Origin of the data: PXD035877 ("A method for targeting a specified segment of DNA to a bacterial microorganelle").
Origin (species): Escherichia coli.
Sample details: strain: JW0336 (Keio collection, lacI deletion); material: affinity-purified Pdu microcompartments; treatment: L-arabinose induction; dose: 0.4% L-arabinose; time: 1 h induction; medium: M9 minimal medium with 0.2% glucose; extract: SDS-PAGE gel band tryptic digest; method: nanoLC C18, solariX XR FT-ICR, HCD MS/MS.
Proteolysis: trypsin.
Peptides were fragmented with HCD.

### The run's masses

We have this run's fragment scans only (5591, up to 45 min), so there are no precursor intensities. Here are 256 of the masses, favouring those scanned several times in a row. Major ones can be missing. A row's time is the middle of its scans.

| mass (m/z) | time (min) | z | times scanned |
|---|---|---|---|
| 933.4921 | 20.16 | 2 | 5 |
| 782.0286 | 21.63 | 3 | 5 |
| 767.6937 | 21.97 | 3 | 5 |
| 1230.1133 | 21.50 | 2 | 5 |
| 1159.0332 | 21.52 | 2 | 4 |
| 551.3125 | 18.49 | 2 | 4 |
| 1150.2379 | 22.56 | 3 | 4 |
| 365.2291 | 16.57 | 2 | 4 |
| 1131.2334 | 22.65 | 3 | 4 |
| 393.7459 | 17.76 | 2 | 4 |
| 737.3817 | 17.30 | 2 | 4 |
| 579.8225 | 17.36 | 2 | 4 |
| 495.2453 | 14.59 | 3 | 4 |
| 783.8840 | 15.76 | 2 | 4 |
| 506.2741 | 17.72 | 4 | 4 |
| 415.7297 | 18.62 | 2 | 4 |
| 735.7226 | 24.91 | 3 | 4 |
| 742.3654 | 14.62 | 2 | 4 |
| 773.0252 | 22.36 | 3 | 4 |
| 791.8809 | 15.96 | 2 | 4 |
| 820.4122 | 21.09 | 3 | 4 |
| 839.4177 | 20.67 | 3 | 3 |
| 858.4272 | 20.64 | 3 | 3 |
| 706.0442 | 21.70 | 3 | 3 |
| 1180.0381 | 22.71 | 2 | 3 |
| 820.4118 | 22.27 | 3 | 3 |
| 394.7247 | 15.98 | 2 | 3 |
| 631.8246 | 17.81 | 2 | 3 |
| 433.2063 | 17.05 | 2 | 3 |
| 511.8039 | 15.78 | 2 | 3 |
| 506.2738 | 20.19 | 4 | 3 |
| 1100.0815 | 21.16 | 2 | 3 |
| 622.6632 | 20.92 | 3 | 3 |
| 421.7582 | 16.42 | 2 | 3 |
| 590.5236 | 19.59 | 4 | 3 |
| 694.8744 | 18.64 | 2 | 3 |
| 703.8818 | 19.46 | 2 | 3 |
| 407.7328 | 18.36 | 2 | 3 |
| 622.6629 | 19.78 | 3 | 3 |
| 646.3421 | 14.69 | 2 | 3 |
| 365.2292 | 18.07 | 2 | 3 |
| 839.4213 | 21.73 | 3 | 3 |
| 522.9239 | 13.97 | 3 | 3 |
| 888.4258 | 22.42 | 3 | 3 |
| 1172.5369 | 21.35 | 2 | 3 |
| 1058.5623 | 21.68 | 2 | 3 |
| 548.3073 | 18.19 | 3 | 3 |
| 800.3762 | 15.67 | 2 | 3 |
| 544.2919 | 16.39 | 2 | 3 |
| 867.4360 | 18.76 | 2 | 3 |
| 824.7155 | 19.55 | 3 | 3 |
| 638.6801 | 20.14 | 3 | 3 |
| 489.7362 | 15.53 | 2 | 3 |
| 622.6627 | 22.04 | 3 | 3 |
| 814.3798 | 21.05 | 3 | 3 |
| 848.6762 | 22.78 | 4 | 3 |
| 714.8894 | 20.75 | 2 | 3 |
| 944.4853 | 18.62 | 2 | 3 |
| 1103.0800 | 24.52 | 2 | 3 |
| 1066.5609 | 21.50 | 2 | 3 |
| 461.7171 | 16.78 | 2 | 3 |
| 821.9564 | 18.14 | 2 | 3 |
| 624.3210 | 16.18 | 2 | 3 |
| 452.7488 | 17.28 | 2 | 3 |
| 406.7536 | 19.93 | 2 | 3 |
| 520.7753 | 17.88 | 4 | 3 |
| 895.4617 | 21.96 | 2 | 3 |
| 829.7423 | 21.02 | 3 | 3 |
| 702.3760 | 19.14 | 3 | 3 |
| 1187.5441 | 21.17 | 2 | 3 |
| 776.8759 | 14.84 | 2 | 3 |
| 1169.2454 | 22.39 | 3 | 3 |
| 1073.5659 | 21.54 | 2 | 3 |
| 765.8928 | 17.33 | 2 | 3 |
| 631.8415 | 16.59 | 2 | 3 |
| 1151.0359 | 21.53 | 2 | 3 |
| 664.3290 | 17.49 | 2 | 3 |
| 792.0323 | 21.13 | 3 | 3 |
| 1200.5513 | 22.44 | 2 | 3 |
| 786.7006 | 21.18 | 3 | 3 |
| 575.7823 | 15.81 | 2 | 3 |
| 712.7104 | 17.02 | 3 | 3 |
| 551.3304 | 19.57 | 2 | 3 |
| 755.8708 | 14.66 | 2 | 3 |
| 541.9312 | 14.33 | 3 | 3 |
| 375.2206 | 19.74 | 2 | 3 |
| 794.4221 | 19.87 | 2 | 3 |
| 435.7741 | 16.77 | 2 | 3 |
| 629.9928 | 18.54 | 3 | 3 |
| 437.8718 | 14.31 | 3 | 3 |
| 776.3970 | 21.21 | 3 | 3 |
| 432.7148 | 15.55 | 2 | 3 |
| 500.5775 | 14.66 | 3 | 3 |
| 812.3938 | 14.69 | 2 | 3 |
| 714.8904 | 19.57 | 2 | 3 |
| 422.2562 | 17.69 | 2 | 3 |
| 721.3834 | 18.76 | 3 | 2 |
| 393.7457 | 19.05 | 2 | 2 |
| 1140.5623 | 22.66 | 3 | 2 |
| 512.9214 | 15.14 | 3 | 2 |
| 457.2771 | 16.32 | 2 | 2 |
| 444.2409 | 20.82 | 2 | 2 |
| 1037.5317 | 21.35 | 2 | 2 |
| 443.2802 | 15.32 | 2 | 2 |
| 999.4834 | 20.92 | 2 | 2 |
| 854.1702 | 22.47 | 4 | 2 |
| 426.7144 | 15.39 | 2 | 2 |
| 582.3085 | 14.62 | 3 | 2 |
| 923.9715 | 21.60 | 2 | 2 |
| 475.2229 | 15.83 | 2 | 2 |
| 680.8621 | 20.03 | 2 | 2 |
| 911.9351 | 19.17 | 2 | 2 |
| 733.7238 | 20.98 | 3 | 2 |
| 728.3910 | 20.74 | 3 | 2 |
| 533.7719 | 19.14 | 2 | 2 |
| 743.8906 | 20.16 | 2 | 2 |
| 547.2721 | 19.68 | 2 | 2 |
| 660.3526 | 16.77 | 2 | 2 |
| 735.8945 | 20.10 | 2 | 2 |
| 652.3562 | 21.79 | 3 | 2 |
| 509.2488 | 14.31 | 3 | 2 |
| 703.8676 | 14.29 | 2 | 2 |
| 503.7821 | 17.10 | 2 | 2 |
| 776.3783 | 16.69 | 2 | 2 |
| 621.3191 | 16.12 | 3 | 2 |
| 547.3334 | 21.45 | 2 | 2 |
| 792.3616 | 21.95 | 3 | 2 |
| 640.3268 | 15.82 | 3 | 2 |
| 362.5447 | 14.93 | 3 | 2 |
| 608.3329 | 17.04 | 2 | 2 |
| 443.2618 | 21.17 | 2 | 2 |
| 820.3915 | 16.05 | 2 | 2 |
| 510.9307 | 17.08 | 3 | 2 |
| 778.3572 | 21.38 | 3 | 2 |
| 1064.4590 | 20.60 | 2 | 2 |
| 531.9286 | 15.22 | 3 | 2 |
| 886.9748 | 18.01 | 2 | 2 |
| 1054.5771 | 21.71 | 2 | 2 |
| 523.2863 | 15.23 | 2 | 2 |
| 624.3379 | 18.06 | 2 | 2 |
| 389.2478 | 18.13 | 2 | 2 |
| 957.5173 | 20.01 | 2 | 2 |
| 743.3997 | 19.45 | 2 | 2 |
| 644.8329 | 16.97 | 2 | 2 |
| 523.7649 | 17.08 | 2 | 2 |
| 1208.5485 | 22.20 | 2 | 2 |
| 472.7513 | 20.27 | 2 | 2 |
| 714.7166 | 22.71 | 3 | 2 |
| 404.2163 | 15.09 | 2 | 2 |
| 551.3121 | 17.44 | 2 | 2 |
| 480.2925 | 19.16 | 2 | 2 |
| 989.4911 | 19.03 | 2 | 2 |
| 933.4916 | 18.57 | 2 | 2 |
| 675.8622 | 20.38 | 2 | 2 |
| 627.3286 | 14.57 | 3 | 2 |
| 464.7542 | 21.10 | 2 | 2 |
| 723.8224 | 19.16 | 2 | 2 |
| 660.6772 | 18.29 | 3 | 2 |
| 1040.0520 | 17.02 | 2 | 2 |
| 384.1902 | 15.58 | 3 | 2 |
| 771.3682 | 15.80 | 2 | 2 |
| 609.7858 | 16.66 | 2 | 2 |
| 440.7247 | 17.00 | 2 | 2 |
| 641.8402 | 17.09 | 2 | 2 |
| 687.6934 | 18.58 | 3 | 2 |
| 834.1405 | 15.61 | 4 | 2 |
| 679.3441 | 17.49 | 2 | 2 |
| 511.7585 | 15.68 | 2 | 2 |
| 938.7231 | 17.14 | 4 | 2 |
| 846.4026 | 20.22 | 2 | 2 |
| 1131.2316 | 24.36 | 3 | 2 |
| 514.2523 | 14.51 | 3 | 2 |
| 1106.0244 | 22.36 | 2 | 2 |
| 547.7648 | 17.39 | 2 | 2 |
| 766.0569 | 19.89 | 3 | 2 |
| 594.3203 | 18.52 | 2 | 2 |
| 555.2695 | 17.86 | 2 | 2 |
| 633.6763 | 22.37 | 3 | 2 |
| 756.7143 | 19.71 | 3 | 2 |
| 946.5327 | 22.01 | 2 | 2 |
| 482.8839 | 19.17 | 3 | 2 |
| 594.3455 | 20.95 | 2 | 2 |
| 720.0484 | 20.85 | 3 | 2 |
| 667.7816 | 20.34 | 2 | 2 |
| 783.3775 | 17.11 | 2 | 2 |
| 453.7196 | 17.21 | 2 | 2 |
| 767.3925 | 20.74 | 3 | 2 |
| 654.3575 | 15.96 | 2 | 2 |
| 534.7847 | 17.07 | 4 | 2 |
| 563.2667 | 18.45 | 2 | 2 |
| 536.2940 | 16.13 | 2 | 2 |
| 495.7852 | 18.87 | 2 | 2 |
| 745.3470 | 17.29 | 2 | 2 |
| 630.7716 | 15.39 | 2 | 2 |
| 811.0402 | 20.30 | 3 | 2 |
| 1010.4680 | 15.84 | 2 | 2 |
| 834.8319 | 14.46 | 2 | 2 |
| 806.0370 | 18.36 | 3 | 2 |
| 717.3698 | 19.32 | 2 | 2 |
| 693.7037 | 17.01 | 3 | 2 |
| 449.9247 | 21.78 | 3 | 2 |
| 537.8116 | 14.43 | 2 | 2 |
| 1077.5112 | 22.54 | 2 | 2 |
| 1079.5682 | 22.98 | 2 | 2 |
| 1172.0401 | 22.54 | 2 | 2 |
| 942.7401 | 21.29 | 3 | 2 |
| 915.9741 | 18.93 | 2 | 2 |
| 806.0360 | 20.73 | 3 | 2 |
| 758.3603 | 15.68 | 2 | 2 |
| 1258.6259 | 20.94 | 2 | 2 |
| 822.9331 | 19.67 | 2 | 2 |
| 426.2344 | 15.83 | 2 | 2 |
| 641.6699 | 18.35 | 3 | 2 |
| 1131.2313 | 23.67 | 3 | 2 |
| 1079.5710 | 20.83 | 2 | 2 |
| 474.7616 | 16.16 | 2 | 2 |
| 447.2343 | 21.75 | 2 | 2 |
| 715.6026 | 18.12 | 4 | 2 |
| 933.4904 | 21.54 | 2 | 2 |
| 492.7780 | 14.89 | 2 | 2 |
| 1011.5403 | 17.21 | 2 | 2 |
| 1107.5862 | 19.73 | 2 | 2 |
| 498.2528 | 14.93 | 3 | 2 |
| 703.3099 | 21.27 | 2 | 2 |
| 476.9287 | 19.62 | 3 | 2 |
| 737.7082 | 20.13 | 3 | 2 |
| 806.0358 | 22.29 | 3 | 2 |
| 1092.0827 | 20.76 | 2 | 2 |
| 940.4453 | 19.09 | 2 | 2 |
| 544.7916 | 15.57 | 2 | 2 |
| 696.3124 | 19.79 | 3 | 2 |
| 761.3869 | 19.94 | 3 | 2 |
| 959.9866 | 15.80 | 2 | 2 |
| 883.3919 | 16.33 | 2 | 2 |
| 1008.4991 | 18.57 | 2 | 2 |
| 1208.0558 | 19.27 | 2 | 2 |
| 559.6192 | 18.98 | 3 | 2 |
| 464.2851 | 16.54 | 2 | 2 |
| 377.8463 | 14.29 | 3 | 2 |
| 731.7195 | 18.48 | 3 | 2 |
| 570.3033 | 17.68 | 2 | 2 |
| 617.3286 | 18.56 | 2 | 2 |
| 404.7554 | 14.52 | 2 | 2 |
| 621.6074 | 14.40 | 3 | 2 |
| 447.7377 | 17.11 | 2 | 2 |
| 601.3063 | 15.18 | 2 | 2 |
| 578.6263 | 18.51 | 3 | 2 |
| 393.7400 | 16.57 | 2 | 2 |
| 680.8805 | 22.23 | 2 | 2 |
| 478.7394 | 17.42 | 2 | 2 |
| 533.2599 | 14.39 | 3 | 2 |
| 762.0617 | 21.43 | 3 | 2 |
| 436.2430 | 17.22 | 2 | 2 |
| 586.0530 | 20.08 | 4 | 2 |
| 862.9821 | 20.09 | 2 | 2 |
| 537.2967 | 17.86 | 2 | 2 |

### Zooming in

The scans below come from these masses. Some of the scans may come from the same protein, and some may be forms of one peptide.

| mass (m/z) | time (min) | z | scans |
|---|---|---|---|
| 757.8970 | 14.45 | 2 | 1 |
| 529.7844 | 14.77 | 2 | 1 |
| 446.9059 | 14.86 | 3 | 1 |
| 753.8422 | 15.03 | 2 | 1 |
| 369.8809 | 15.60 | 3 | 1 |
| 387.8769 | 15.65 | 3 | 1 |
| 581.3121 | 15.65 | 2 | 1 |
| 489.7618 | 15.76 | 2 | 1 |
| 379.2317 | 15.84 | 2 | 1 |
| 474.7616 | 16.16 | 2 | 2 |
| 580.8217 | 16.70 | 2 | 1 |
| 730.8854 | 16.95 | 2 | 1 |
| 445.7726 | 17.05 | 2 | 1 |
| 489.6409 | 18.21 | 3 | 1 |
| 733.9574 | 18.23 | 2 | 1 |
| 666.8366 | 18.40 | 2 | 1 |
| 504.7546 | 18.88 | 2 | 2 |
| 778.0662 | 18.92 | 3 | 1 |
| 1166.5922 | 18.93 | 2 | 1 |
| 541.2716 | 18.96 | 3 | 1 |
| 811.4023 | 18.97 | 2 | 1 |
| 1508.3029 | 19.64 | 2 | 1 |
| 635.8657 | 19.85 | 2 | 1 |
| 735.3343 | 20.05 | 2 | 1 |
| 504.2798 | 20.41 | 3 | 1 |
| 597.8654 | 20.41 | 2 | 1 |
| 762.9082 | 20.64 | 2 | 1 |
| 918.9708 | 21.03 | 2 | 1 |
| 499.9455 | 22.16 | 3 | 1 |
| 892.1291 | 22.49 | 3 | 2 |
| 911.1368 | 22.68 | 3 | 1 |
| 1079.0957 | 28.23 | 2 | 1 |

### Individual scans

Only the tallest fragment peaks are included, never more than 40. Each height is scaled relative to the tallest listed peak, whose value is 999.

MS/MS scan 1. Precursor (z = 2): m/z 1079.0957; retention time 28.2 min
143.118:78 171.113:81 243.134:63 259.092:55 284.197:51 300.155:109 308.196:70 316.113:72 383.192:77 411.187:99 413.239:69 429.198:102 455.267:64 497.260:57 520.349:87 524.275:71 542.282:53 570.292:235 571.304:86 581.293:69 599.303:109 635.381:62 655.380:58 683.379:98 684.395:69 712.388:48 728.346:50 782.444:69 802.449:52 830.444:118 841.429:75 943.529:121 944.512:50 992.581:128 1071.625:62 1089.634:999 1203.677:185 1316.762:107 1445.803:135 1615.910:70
Top hit: LGIEEGIELNPPLFDLFLK
Certainty: almost certain, 99%
Protein: Phosphoribosylaminoimidazole-succinocarboxamide synthase (purC, P0A7D9)
Assigned peaks:
143.118 a2
171.113 b2
243.134 int IE
259.092 int EE
284.197 b3
300.155 int GIE
308.196 int PPL
316.113 int EEG
413.239 b4
429.198 int GIEE
455.267 int PPLF
520.349 y4
524.275 b5-H2O
542.282 b5
570.292 int PPLFD
581.293 b6-H2O
599.303 b6
635.381 y5
683.379 int PPLFDL
684.395 a7
712.388 b7
782.444 y6
841.429 b8
992.581 y8
1071.625 y9-H2O
1089.634 y9
1203.677 y10
1316.762 y11
1445.803 y12
1615.910 y14

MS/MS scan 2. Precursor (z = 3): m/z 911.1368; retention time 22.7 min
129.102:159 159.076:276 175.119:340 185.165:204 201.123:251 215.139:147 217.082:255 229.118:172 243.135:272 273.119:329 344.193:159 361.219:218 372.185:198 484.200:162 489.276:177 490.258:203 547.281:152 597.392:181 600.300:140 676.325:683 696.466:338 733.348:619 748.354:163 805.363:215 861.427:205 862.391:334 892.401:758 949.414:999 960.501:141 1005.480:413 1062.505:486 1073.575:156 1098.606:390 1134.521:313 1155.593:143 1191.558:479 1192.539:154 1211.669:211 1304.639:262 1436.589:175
Top hit: KLIELVEESGISELEISEGEE[+57.0215]SVR
Certainty: less likely, 35%
Lower-ranked matches: KLIELVEESGISELEISEGE[+57.0215]ESVR - less likely, 25%; KLIELVEESGISELE[+57.0215]ISEGEESVR - less likely, 5%; KLIELVEESGISELEISE[+57.0215]GEESVR - less likely, 5%
Protein: Biotin carboxyl carrier protein of acetyl-CoA carboxylase (accB, P0ABE0), if the peptide is right
Assigned peaks under the best match:
175.119 y1
201.123 int IS
215.139 int IE-CO
217.082 int ES
229.118 int VE
243.135 int IE
344.193 y3-NH3
361.219 y3
547.281 y4
597.392 b5
676.325 y5
696.466 b6
733.348 y6
862.391 y7
949.414 y8
1062.505 y9
1098.606 b10
1191.558 y10
1211.669 b11
1304.639 y11

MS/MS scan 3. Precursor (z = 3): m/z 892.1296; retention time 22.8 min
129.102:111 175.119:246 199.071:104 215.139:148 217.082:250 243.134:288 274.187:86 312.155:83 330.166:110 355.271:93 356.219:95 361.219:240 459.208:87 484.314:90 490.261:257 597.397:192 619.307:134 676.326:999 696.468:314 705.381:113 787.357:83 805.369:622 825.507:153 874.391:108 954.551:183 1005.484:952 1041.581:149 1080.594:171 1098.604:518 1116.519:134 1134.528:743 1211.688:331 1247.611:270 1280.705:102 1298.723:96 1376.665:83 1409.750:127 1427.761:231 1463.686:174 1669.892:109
Top hit: KLIELVEESGISELEISEGEESVR
Certainty: almost certain, 99%
Protein: Biotin carboxyl carrier protein of acetyl-CoA carboxylase (accB, P0ABE0)
Assigned peaks:
175.119 y1
199.071 int ES-H2O
215.139 int IE-CO
217.082 int ES
243.134 int IE
274.187 y2
312.155 int ISE-H2O
330.166 int ISE
355.271 b3
356.219 int LIE
361.219 y3
459.208 int SELE
484.314 b4
490.261 y4
597.397 b5
619.307 y5
676.326 y6
696.468 b6
705.381 b13-H2O^2
787.357 y7-H2O
805.369 y7
825.507 b7
874.391 y8-H2O
954.551 b8
1005.484 y9
1041.581 b9
1080.594 b10-H2O
1098.604 b10
1116.519 y10-H2O
1134.528 y10
1211.688 b11
1247.611 y11
1280.705 b12-H2O
1298.723 b12
1376.665 y12
1409.750 b13-H2O
1427.761 b13
1463.686 y13
1669.892 b15

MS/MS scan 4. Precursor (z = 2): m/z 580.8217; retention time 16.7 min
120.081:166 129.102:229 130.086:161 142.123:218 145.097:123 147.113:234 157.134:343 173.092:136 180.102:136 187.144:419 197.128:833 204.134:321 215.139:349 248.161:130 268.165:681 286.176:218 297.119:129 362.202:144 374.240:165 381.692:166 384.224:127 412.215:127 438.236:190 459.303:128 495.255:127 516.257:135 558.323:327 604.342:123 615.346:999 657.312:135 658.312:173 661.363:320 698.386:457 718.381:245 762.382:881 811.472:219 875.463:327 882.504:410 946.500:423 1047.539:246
Top hit: ITAIM[+15.9949]GPSGIGK
Certainty: almost certain, 99%
Protein: Intermembrane phospholipid transport system ATP-binding protein MlaF (mlaF, P63388)
Assigned peaks:
129.102 y1-H2O
130.086 y1-NH3
145.097 int TA-CO
147.113 y1
173.092 int TA
187.144 a2
197.128 b2-H2O
204.134 y2
215.139 b2
268.165 b3-H2O
286.176 b3
374.240 y4
381.692 y8^2
412.215 int PSGIG
438.236 y9^2
558.323 y6
615.346 y7
698.386 y8-CH4SO
762.382 y8
811.472 y9-CH4SO
875.463 y9
882.504 y10-CH4SO
946.500 y10

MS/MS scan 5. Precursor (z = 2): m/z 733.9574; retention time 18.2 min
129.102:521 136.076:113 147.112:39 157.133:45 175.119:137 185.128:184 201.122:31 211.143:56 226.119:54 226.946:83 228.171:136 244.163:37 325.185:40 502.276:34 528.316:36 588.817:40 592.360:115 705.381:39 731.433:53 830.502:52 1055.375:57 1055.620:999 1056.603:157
Top hit: LAVKPQVSALVSVR
Certainty: highly likely, 90%
Protein: NADPH-dependent ferric-chelate reductase (yqjH, Q46871)
Assigned peaks:
157.133 a2
175.119 y1
185.128 b2
226.119 int PQ
228.171 int VK
325.185 int PQV
528.316 y10^2
592.360 y11^2
731.433 y7
830.502 y8
1055.620 y10

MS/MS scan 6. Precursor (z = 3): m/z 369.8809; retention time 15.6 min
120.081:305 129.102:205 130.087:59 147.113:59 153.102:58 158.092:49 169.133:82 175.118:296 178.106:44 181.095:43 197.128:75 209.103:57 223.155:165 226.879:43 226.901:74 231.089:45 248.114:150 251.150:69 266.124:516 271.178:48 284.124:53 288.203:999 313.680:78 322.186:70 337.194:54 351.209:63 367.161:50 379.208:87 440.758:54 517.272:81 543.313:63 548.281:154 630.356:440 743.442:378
Top hit: VGAHIINDIR
Certainty: almost certain, 99%
Protein: Dihydropteroate synthase (folP, P0AC13)
Assigned peaks:
129.102 a2
158.092 y1-NH3
175.118 y1
209.103 int AH
223.155 int HI-CO
251.150 int HI
266.124 int GAH
271.178 y2-NH3
288.203 y2
322.186 int AHI
379.208 int GAHI
440.758 y7^2
517.272 y4
630.356 y5
743.442 y6

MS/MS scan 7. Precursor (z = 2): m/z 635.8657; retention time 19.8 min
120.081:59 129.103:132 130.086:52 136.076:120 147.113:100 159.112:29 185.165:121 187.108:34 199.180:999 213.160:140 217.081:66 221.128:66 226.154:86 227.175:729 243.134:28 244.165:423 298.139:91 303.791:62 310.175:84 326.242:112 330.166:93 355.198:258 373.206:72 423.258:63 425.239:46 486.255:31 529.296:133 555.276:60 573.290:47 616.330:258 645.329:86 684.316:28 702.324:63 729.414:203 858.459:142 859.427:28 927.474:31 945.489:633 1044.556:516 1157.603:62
Top hit: LLVSELSGVEPK
Certainty: almost certain, 99%
Protein: Alanine--tRNA ligase (alaS, P00957)
Assigned peaks:
129.103 y1-H2O
130.086 y1-NH3
147.113 y1
159.112 int VS-CO
185.165 int LV-CO
187.108 int VS
199.180 a2
213.160 int LV
217.081 int SE
226.154 y2-H2O
227.175 b2
243.134 int EL
244.165 y2
326.242 b3
330.166 int SEL
355.198 y3-H2O
373.206 y3
529.296 y5
616.330 y6
729.414 y7
858.459 y8
927.474 y9-H2O
945.489 y9
1044.556 y10

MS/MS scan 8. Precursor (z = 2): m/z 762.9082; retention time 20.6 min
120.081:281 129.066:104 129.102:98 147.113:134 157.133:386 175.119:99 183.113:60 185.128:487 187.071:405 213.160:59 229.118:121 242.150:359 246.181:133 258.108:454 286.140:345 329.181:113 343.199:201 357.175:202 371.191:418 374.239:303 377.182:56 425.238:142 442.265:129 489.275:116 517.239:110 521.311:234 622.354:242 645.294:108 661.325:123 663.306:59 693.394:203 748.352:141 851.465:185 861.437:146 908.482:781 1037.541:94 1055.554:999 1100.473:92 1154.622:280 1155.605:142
Top hit: LAGEVFGSAATFGAVK
Certainty: almost certain, 99%
Protein: 3-dehydroquinate dehydratase (aroD, Q8X5X7)
Assigned peaks:
120.081 imm F
129.066 int AG
129.102 y1-H2O
147.113 y1
157.133 a2
185.128 b2
187.071 int GE
229.118 int EV
242.150 b3
246.181 y2
258.108 int AGE
286.140 int GEV
343.199 a4
357.175 int AGEV
371.191 b4
374.239 y4
377.182 int ATFG
521.311 y5
622.354 y6
693.394 y7
851.465 y9
908.482 y10
1037.541 y11-H2O
1055.554 y11
1154.622 y12

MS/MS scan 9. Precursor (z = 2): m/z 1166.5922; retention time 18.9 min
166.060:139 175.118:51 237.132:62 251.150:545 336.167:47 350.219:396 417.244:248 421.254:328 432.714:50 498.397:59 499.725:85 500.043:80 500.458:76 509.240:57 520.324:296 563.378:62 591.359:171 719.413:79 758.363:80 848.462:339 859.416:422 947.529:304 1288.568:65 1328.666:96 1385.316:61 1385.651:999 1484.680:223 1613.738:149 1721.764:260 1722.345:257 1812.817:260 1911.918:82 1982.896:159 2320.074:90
Top hit: IHVAVAQEVPGTGVDTPEDLER
Certainty: almost certain, 99%
Protein: 3-deoxy-manno-octulosonate cytidylyltransferase (kdsB, P04951)
Assigned peaks:
175.118 y1
237.132 int HV
251.150 b2
350.219 b3
417.244 y3
421.254 b4
520.324 b5
591.359 b6
719.413 b7
758.363 y6
848.462 b8
859.416 y7
947.529 b9
1385.651 y13
1613.738 y15
1911.918 y18

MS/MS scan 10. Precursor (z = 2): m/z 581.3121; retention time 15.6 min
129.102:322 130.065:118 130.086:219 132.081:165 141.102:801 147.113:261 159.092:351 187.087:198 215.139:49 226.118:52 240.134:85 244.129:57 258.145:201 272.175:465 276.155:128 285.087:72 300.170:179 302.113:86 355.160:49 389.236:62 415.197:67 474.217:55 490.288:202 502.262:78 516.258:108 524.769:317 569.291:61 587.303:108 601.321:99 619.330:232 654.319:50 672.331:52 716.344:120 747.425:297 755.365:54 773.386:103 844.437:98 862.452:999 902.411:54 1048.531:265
Top hit: LWDKETLEK
Certainty: almost certain, 99%
Protein: Phosphoribosylaminoimidazole-succinocarboxamide synthase (purC, P0A7D9)
Assigned peaks:
129.102 y1-H2O
130.086 y1-NH3
147.113 y1
159.092 imm W
215.139 int TL
244.129 int DK
258.145 y2-H2O
272.175 a2
276.155 y2
300.170 b2
302.113 int WD
389.236 y3
415.197 b3
474.217 int DKET
490.288 y4
516.258 y8-NH3^2
524.769 y8^2
601.321 y5-H2O
619.330 y5
654.319 b5-H2O
672.331 b5
747.425 y6
755.365 b6-H2O
773.386 b6
844.437 y7-H2O
862.452 y7
1048.531 y8

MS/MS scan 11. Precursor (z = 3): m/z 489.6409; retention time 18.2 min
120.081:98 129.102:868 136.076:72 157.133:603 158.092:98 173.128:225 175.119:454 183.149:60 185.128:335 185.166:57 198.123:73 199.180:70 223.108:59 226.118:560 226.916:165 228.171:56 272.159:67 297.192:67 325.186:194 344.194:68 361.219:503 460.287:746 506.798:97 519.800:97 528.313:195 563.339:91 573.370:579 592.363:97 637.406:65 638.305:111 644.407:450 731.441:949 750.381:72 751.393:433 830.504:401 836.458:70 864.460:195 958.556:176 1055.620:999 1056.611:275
The same neutral mass as scan 5, at another charge and at about the same time. Shared peaks include scan 5's b2, y1, y7, y8, y10, y10^2 and y11^2.
Top hit: LAVKPQVSALVSVR
Certainty: almost certain, 99%
Protein: NADPH-dependent ferric-chelate reductase (yqjH, Q46871)
Assigned peaks:
157.133 a2
158.092 y1-NH3
175.119 y1
185.128 b2
198.123 int PQ-CO
226.118 int PQ
228.171 int VK
272.159 int SAL
325.186 int PQV
344.194 y3-NH3
361.219 y3
460.287 y4
519.800 y10-NH3^2
528.313 y10^2
573.370 y5
592.363 y11^2
637.406 b6
644.407 y6
731.441 y7
830.504 y8
958.556 y9
1055.620 y10

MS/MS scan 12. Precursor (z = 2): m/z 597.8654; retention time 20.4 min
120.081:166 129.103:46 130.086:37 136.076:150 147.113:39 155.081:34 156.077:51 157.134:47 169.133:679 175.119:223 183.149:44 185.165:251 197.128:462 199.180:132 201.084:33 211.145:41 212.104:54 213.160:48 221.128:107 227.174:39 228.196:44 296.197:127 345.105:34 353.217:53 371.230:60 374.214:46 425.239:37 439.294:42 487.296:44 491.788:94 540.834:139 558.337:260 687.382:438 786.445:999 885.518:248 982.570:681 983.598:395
Top hit: VIPVVEAIAQR
Certainty: almost certain, 99%
Protein: Dihydropteroate synthase (folP, P0AC13)
Assigned peaks:
169.133 int PV-CO
175.119 y1
183.149 int IP-CO
185.165 a2
197.128 int PV
211.145 int IP
213.160 b2
296.197 int PVV
374.214 y3
425.239 int PVVE
487.296 y4
491.788 y9^2
558.337 y5
687.382 y6
786.445 y7
885.518 y8
982.570 y9

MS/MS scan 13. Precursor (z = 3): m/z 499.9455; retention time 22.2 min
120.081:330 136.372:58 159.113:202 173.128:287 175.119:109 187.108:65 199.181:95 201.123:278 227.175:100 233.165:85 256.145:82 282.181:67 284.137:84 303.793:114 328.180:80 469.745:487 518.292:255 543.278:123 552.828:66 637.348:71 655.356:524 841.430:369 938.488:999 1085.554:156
Top hit: VSLLFPWHTLER
Certainty: almost certain, 99%
Protein: Pyridoxine/pyridoxamine 5'-phosphate oxidase (pdxH, P0AFI7)
Assigned peaks:
120.081 imm F
159.113 a2
173.128 int SL-CO
175.119 y1
187.108 b2
199.181 int LL-CO
201.123 int SL
227.175 int LL
256.145 int PW-CO
282.181 b3-H2O
284.137 int PW
328.180 y5^2
469.745 y7^2
518.292 y4
543.278 y8^2
637.348 y5-H2O
655.356 y5
841.430 y6
938.488 y7
1085.554 y8

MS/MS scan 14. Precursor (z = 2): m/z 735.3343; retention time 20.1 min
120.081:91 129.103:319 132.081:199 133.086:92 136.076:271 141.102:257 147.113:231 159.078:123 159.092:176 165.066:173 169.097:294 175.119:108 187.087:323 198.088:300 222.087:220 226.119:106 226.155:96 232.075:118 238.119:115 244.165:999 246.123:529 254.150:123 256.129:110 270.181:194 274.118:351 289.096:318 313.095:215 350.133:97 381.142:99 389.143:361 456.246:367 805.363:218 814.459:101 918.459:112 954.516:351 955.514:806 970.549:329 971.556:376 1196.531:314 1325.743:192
Top hit: SWDYLYE[+57.0215]PDPK
Certainty: more likely than not, 70%
Protein: ATP synthase gamma chain (atpG, P0ABA8), if the peptide is right
Assigned peaks:
129.103 y1-H2O
136.076 imm Y
147.113 y1
159.092 imm W
226.155 y2-H2O
244.165 y2
246.123 a2
274.118 b2
389.143 b3
456.246 y4
805.363 y6
918.459 y7
1196.531 y9

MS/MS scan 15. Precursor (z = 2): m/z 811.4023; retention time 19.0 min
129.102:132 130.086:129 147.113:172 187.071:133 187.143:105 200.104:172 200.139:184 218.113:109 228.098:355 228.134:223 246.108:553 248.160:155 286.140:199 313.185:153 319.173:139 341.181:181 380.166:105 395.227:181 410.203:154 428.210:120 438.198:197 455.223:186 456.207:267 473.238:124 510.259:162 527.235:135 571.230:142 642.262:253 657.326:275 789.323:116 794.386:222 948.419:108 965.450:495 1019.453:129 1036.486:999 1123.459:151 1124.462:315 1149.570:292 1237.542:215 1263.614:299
Top hit: SGTLNIAGNHFDFTK
Certainty: almost certain, 99%
Protein: Arginine transport ATP-binding protein ArtP (artP, P0AAF8)
Assigned peaks:
129.102 y1-H2O
130.086 y1-NH3
147.113 y1
200.139 int LN-CO
218.113 a3
228.098 b3-H2O
228.134 int LN
246.108 b3
248.160 y2
341.181 b4-H2O
380.166 int AGNH
395.227 y3
455.223 b5-H2O
456.207 b5-NH3
473.238 b5
510.259 y4
657.326 y5
794.386 y6
948.419 y8-NH3
965.450 y8
1019.453 y9-NH3
1036.486 y9
1149.570 y10
1263.614 y11

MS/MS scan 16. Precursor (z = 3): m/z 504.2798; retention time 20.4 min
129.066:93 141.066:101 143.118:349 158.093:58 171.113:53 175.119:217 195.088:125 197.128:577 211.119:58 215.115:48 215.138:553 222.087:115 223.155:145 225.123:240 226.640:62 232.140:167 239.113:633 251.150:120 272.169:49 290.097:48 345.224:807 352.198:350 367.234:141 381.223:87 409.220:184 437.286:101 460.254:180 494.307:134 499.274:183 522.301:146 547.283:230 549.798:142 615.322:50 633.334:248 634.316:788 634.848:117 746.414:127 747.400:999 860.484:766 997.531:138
Top hit: ELGITHIISSDLGR
Certainty: almost certain, 99%
Protein: Probable phosphoglycerate mutase GpmB (gpmB, P0A7A3)
Assigned peaks:
143.118 int LG-CO
158.093 y1-NH3
171.113 int LG
175.119 y1
211.119 int TH-CO
215.115 y2-NH3
215.138 a2
223.155 int HI-CO
225.123 b2-H2O
232.140 y2
239.113 int TH
251.150 int HI
290.097 int SSD
345.224 y3
352.198 int ITH
409.220 int GITH
460.254 y4
499.274 y9^2
547.283 y5
549.798 y10^2
633.334 b6-H2O
634.316 y6
634.848 y12^2
746.414 b7-H2O
747.400 y7
860.484 y8

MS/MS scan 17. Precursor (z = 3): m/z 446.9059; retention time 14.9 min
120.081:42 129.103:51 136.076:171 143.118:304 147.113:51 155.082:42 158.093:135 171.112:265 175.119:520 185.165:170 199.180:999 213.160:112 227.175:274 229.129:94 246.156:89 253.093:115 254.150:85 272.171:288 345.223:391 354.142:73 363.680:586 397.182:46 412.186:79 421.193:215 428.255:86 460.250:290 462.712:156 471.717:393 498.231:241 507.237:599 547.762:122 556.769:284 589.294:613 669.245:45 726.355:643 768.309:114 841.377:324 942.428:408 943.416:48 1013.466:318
Top hit: IIVATDHEDVAR
Certainty: almost certain, 99%
Protein: 3-deoxy-manno-octulosonate cytidylyltransferase (kdsB, P04951)
Assigned peaks:
143.118 int VA-CO
158.093 y1-NH3
171.112 int VA
175.119 y1
185.165 int IV-CO
199.180 a2
213.160 int IV
227.175 b2
229.129 y2-NH3
246.156 y2
253.093 int DH
345.223 y3
354.142 int TDH
363.680 y6^2
412.186 y7-H2O^2
421.193 y7^2
460.250 y4
462.712 y8-H2O^2
471.717 y8^2
498.231 y9-H2O^2
507.237 y9^2
547.762 y10-H2O^2
556.769 y10^2
589.294 y5
726.355 y6
841.377 y7
942.428 y8
1013.466 y9

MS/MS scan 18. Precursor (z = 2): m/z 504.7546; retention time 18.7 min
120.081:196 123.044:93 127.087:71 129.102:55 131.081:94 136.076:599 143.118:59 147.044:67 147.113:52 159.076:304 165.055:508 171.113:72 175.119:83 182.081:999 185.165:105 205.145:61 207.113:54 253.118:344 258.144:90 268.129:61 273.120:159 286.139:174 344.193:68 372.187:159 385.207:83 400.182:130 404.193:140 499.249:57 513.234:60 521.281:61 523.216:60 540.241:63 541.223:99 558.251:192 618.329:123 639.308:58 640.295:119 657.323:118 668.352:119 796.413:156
Top hit: no peptide assigned

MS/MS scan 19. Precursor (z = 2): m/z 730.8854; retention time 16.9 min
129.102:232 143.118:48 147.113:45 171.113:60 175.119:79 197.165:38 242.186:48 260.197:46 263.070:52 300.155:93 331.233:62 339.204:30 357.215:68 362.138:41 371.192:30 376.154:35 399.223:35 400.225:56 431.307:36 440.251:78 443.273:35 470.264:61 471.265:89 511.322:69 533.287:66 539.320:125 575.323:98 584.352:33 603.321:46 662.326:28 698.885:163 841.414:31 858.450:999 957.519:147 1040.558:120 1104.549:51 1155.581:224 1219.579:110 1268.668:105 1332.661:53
Top hit: KLDM[+15.9949]VPVEC[+57.0215]VVR
Certainty: almost certain, 99%
Protein: Phosphoribosylaminoimidazole-succinocarboxamide synthase (purC, P0A7D9)
Assigned peaks:
175.119 y1
242.186 b2
263.070 int DM[+15.9949]
339.204 b3-H2O
357.215 b3
362.138 int DM[+15.9949]V
376.154 int LDM[+15.9949]
400.225 b7^2
440.251 b4-CH4SO
470.264 y8-H2O^2
533.287 y4
539.320 b5-CH4SO
575.323 a5
603.321 b5
662.326 y5
698.885 parent-CH4SO^2
841.414 y7-NH3
858.450 y7
957.519 y8
1040.558 y9-CH4SO
1104.549 y9
1155.581 y10-CH4SO
1219.579 y10
1268.668 y11-CH4SO
1332.661 y11

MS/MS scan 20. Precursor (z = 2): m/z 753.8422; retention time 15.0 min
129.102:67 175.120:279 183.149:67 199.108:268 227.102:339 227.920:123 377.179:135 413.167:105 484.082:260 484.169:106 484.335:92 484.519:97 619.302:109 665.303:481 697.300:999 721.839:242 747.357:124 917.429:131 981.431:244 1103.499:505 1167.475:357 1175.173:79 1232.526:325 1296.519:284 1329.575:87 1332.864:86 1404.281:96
Top hit: IPEGESM[+15.9949]QELSDR
Certainty: almost certain, 99%
Protein: Probable phosphoglycerate mutase GpmB (gpmB, P0A7A3)
Assigned peaks:
175.120 y1
183.149 a2
199.108 int PE-CO
227.102 int PE
377.179 y3
413.167 int PEGE
619.302 y5
665.303 y12-CH4SO^2
697.300 y12^2
721.839 parent-CH4SO^2
747.357 y6
917.429 y8-CH4SO
981.431 y8
1103.499 y10-CH4SO
1167.475 y10
1296.519 y11

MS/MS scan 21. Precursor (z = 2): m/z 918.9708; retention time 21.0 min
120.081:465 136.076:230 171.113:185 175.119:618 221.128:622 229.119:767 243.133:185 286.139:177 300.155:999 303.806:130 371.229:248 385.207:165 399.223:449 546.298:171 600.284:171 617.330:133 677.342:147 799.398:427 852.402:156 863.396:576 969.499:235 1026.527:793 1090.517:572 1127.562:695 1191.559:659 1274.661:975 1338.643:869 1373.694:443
Top hit: unknown

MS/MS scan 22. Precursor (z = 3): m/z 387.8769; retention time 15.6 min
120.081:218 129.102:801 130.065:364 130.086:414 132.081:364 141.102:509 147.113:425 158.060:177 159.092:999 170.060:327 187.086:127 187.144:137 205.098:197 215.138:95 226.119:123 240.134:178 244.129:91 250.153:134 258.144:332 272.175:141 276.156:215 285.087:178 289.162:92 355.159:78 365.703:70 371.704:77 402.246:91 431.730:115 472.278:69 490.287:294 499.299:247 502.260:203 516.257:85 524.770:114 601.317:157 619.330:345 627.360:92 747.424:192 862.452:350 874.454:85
The same neutral mass as scan 10, at another charge and at about the same time. Shared peaks include scan 10's y1, y2, y4, y5, y6, y7 and y8^2.
Top hit: LWDKETLEK
Certainty: almost certain, 99%
Protein: Phosphoribosylaminoimidazole-succinocarboxamide synthase (purC, P0A7D9)
Assigned peaks:
129.102 y1-H2O
130.086 y1-NH3
147.113 y1
159.092 imm W
187.144 int TL-CO
215.138 int TL
244.129 int DK
258.144 y2-H2O
272.175 a2
276.156 y2
365.703 y6-NH3^2
431.730 y7^2
472.278 y4-H2O
490.287 y4
516.257 y8-NH3^2
524.770 y8^2
601.317 y5-H2O
619.330 y5
747.424 y6
862.452 y7

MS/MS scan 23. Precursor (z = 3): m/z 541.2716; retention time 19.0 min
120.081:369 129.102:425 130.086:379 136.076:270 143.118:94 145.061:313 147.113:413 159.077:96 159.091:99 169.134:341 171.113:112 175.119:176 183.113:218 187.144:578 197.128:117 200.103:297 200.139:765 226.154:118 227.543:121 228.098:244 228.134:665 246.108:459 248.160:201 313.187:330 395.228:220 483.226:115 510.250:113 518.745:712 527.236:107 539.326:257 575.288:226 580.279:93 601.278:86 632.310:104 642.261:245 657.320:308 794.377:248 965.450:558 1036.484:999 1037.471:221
Same neutral mass as scan 15, at another charge and at about the same time. Shared peaks include that scan's b3, y1, y2, y3, y5, y6, y8 and y9.
Top hit: SGTLNIAGNHFDFTK
Certainty: almost certain, 99%
Protein: Arginine transport ATP-binding protein ArtP (artP, P0AAF8)
Assigned peaks:
120.081 imm F
129.102 y1-H2O
130.086 y1-NH3
145.061 b2
147.113 y1
159.077 int GT
200.139 int LN-CO
228.098 b3-H2O
228.134 int LN
246.108 b3
248.160 y2
395.228 y3
483.226 y8^2
518.745 y9^2
575.288 y10^2
632.310 y11^2
657.320 y5
794.377 y6
965.450 y8
1036.484 y9

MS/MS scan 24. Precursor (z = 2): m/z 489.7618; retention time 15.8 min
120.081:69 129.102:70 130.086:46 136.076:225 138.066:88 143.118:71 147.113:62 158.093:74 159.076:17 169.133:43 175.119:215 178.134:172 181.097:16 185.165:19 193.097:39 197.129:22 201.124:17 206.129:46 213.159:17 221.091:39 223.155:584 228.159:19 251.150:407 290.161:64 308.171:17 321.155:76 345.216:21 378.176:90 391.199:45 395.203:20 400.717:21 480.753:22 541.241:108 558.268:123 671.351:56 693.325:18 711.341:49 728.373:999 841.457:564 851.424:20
Top hit: HLGIYGYR
Certainty: almost certain, 99%
Protein: 3-deoxy-manno-octulosonate cytidylyltransferase (kdsB, P04951)
Assigned peaks:
136.076 imm Y
158.093 y1-NH3
175.119 y1
193.097 int YG-CO
221.091 int YG
223.155 a2
251.150 b2
290.161 b3-H2O
308.171 b3
321.155 y2-NH3
378.176 y3-NH3
391.199 int GIYG
395.203 y3
480.753 parent-H2O^2
541.241 y4-NH3
558.268 y4
671.351 y5
711.341 y6-NH3
728.373 y6
841.457 y7

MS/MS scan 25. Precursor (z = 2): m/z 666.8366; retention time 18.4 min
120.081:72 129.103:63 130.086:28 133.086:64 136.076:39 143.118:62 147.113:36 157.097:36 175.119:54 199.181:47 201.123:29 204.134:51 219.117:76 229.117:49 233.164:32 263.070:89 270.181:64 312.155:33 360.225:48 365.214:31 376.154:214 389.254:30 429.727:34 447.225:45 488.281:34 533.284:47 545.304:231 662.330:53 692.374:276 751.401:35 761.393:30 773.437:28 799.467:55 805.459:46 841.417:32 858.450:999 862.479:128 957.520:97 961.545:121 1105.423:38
Relative to scan 19, the neutral mass is about 128.10 Da lighter. The peaks in common include that scan's y1, y4, y5, y7 and y8. Moved by the same mass: that scan's b3 to 229.117 (b2 here).
Top hit: LDM[+15.9949]VPVEC[+57.0215]VVR
Certainty: almost certain, 99%
Protein: Phosphoribosylaminoimidazole-succinocarboxamide synthase (purC, P0A7D9)
Assigned peaks:
175.119 y1
201.123 a2
229.117 b2
263.070 int DM[+15.9949]
312.155 b3-CH4SO
376.154 b3
429.727 y7^2
533.284 y4
662.330 y5
761.393 y6
841.417 y7-NH3
858.450 y7
957.520 y8

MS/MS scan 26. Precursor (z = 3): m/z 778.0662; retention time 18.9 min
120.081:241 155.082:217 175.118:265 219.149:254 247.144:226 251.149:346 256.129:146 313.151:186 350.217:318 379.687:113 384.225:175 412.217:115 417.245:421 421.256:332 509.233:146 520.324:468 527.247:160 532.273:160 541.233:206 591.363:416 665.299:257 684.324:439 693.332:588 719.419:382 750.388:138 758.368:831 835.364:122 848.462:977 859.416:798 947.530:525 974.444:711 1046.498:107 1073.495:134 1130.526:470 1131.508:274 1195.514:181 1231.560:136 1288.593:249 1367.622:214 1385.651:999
The same neutral mass as scan 9, in a different charge state and at about the same time. Recurring here: scan 9's b7, b8, b9, y1, y3, y6, y7 and y13.
Top hit: IHVAVAQEVPGTGVDTPEDLER
Certainty: almost certain, 99%
Protein: 3-deoxy-manno-octulosonate cytidylyltransferase (kdsB, P04951)
Assigned peaks:
155.082 int PG
175.118 y1
251.149 b2
256.129 int PGT
313.151 int PGTG
350.217 b3
379.687 y6^2
412.217 int PGTGV
417.245 y3
421.256 b4
520.324 b5
527.247 int PGTGVD
532.273 y4
591.363 b6
684.324 y13-H2O^2
693.332 y13^2
719.419 b7
758.368 y6
848.462 b8
859.416 y7
947.530 b9
974.444 y8
1130.526 y10
1288.593 y12
1385.651 y13

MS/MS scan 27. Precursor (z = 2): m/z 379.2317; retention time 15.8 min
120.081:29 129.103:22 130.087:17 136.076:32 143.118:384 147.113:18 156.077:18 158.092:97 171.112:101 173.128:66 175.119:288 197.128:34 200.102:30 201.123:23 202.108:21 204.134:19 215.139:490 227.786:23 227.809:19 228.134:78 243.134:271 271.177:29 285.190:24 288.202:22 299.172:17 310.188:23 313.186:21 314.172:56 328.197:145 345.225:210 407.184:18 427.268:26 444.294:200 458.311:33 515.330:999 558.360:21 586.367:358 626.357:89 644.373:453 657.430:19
Top hit: LEAVGLR
Certainty: almost certain, 99%
Protein: Intermembrane phospholipid transport system ATP-binding protein MlaF (mlaF, P63388)
Assigned peaks:
143.118 int AV-CO
158.092 y1-NH3
171.112 int AV
175.119 y1
215.139 a2
228.134 int AVG
243.134 b2
271.177 y2-NH3
288.202 y2
314.172 b3
328.197 y3-NH3
345.225 y3
427.268 y4-NH3
444.294 y4
515.330 y5
626.357 y6-H2O
644.373 y6

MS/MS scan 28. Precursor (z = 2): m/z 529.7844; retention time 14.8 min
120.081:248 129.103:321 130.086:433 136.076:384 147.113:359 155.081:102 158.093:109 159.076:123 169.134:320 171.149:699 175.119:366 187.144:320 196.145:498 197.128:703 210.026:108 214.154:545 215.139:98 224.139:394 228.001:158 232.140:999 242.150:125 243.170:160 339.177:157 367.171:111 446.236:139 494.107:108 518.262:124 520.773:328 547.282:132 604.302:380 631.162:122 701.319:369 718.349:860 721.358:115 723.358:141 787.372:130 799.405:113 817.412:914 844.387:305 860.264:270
Top hit: QLVNGTVDGR
Certainty: almost certain, 99%
Protein: Probable phosphoglycerate mutase GpmB (gpmB, P0A7A3)
Assigned peaks:
158.093 y1-NH3
159.076 int GT
175.119 y1
214.154 a2
224.139 b2-H2O
232.140 y2
242.150 b2
446.236 y4
520.773 parent-H2O^2
547.282 y5
604.302 y6
701.319 y7-NH3
718.349 y7
799.405 y8-H2O
817.412 y8

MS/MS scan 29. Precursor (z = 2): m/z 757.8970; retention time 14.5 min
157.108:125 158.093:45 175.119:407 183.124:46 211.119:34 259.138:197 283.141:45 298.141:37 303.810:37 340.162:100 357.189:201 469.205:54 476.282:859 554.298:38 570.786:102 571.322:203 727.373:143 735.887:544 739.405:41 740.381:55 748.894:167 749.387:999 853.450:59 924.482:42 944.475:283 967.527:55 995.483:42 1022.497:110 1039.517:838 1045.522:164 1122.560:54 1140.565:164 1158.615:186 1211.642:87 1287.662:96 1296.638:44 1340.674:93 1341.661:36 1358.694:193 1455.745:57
Top hit: RAEITPANADTVTR
Certainty: highly likely, 90%
Protein: 2,3,4,5-tetrahydropyridine-2,6-dicarboxylate N-succinyltransferase (dapD, Q8X8Y7)
Assigned peaks:
157.108 y1-H2O
158.093 y1-NH3
175.119 y1
211.119 b2-NH3
259.138 y2-NH3
283.141 int PAN
340.162 b3-NH3
357.189 b3
469.205 int PANAD
476.282 y4
554.298 b5-NH3
570.786 b11^2
571.322 b5
739.405 b7
748.894 parent-H2O^2
749.387 parent-NH3^2
853.450 b8
924.482 b9
944.475 y9
1022.497 b10-NH3
1039.517 b10
1045.522 y10
1122.560 b11-H2O
1140.565 b11
1158.615 y11
1287.662 y12
1340.674 b13
1341.661 y13-NH3
1358.694 y13

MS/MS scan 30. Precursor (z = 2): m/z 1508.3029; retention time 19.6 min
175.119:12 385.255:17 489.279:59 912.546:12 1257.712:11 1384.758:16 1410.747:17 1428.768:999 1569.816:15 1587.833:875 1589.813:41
Top hit: not identified

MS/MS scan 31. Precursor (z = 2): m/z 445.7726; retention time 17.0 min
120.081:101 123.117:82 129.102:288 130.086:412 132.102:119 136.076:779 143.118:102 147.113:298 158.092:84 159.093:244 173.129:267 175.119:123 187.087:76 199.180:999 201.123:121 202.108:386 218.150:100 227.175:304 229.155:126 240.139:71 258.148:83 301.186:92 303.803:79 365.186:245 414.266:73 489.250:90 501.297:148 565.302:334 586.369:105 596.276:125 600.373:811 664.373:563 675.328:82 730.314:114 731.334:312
Top hit: IIVSLM[+15.9949]AK
Certainty: almost certain, 99%
Protein: 3-dehydroquinate dehydratase (aroD, Q8X5X7)
Assigned peaks:
129.102 y1-H2O
130.086 y1-NH3
147.113 y1
199.180 a2
201.123 y2-NH3
218.150 y2
227.175 b2
301.186 y3-CH4SO
365.186 y3
565.302 y5
600.373 y6-CH4SO
664.373 y6

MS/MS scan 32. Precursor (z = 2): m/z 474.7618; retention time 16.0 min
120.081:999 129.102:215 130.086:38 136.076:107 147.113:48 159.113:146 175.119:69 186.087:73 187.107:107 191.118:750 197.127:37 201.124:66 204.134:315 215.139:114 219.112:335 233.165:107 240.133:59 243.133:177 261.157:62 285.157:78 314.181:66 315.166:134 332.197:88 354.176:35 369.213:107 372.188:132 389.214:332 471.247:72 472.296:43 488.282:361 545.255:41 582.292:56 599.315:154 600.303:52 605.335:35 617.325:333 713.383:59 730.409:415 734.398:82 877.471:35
Top hit: no reliable match

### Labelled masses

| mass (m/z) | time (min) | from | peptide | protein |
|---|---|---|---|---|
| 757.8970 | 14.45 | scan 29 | RAEITPANADTVTR | dapD |
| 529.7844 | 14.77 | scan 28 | QLVNGTVDGR | gpmB |
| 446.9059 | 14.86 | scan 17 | IIVATDHEDVAR | kdsB |
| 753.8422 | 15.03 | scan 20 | IPEGESM[+15.9949]QELSDR | gpmB |
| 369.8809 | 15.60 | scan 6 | VGAHIINDIR | folP |
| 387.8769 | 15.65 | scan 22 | LWDKETLEK | purC |
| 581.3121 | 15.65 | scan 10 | LWDKETLEK | purC |
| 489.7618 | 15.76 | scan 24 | HLGIYGYR | kdsB |
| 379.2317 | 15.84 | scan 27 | LEAVGLR | mlaF |
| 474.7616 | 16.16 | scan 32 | unassigned | - |
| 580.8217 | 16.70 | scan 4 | ITAIM[+15.9949]GPSGIGK | mlaF |
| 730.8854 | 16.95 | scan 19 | KLDM[+15.9949]VPVEC[+57.0215]VVR | purC |
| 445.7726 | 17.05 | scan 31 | IIVSLM[+15.9949]AK | aroD |
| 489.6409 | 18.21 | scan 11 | LAVKPQVSALVSVR | yqjH |
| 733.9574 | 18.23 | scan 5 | LAVKPQVSALVSVR | yqjH |
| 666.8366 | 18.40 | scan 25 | LDM[+15.9949]VPVEC[+57.0215]VVR | purC |
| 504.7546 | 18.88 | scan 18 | unassigned | - |
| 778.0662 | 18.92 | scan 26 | IHVAVAQEVPGTGVDTPEDLER | kdsB |
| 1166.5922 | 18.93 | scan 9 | IHVAVAQEVPGTGVDTPEDLER | kdsB |
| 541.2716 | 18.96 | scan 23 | SGTLNIAGNHFDFTK | artP |
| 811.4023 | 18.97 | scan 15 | SGTLNIAGNHFDFTK | artP |
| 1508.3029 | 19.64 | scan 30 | unassigned | - |
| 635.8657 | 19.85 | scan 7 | LLVSELSGVEPK | alaS |
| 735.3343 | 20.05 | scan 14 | SWDYLYE[+57.0215]PDPK (uncertain) | atpG, if the peptide is right |
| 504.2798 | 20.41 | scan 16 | ELGITHIISSDLGR | gpmB |
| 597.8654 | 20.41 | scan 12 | VIPVVEAIAQR | folP |
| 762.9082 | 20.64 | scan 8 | LAGEVFGSAATFGAVK | aroD |
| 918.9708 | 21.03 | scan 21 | unassigned | - |
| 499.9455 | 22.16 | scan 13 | VSLLFPWHTLER | pdxH |
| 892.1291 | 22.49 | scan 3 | KLIELVEESGISELEISEGEESVR | accB |
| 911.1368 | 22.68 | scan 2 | KLIELVEESGISELEISEGEE[+57.0215]SVR (only a guess) | accB, if the peptide is right |
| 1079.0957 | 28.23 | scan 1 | LGIEEGIELNPPLFDLFLK | purC |

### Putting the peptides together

- Scans 1, 10, 19, 22 and 25: 4 peptides of Phosphoribosylaminoimidazole-succinocarboxamide synthase (purC, P0A7D9). These scans cover residues 83-94, 105-123 and 200-208 of its 237 residues.
- Scans 4 and 27: 2 peptides of Intermembrane phospholipid transport system ATP-binding protein MlaF (mlaF, P63388). These scans cover residues 36-47 and 129-135 of its 269 residues.
- Scans 6 and 12: 2 peptides of Dihydropteroate synthase (folP, P0AC13). These scans cover residues 78-88 and 109-118 of its 282 residues.
- Scans 8 and 31: 2 peptides of 3-dehydroquinate dehydratase (aroD, Q8X5X7). These scans cover residues 18-25 and 214-229 of its 252 residues.
- Scans 9, 17, 24 and 26: 3 peptides of 3-deoxy-manno-octulosonate cytidylyltransferase (kdsB, P04951). These scans cover residues 45-56, 181-188 and 221-242 of its 248 residues.
- Scans 16, 20 and 28: 3 peptides of Probable phosphoglycerate mutase GpmB (gpmB, P0A7A3). These scans cover residues 45-58 and 106-128 of its 215 residues.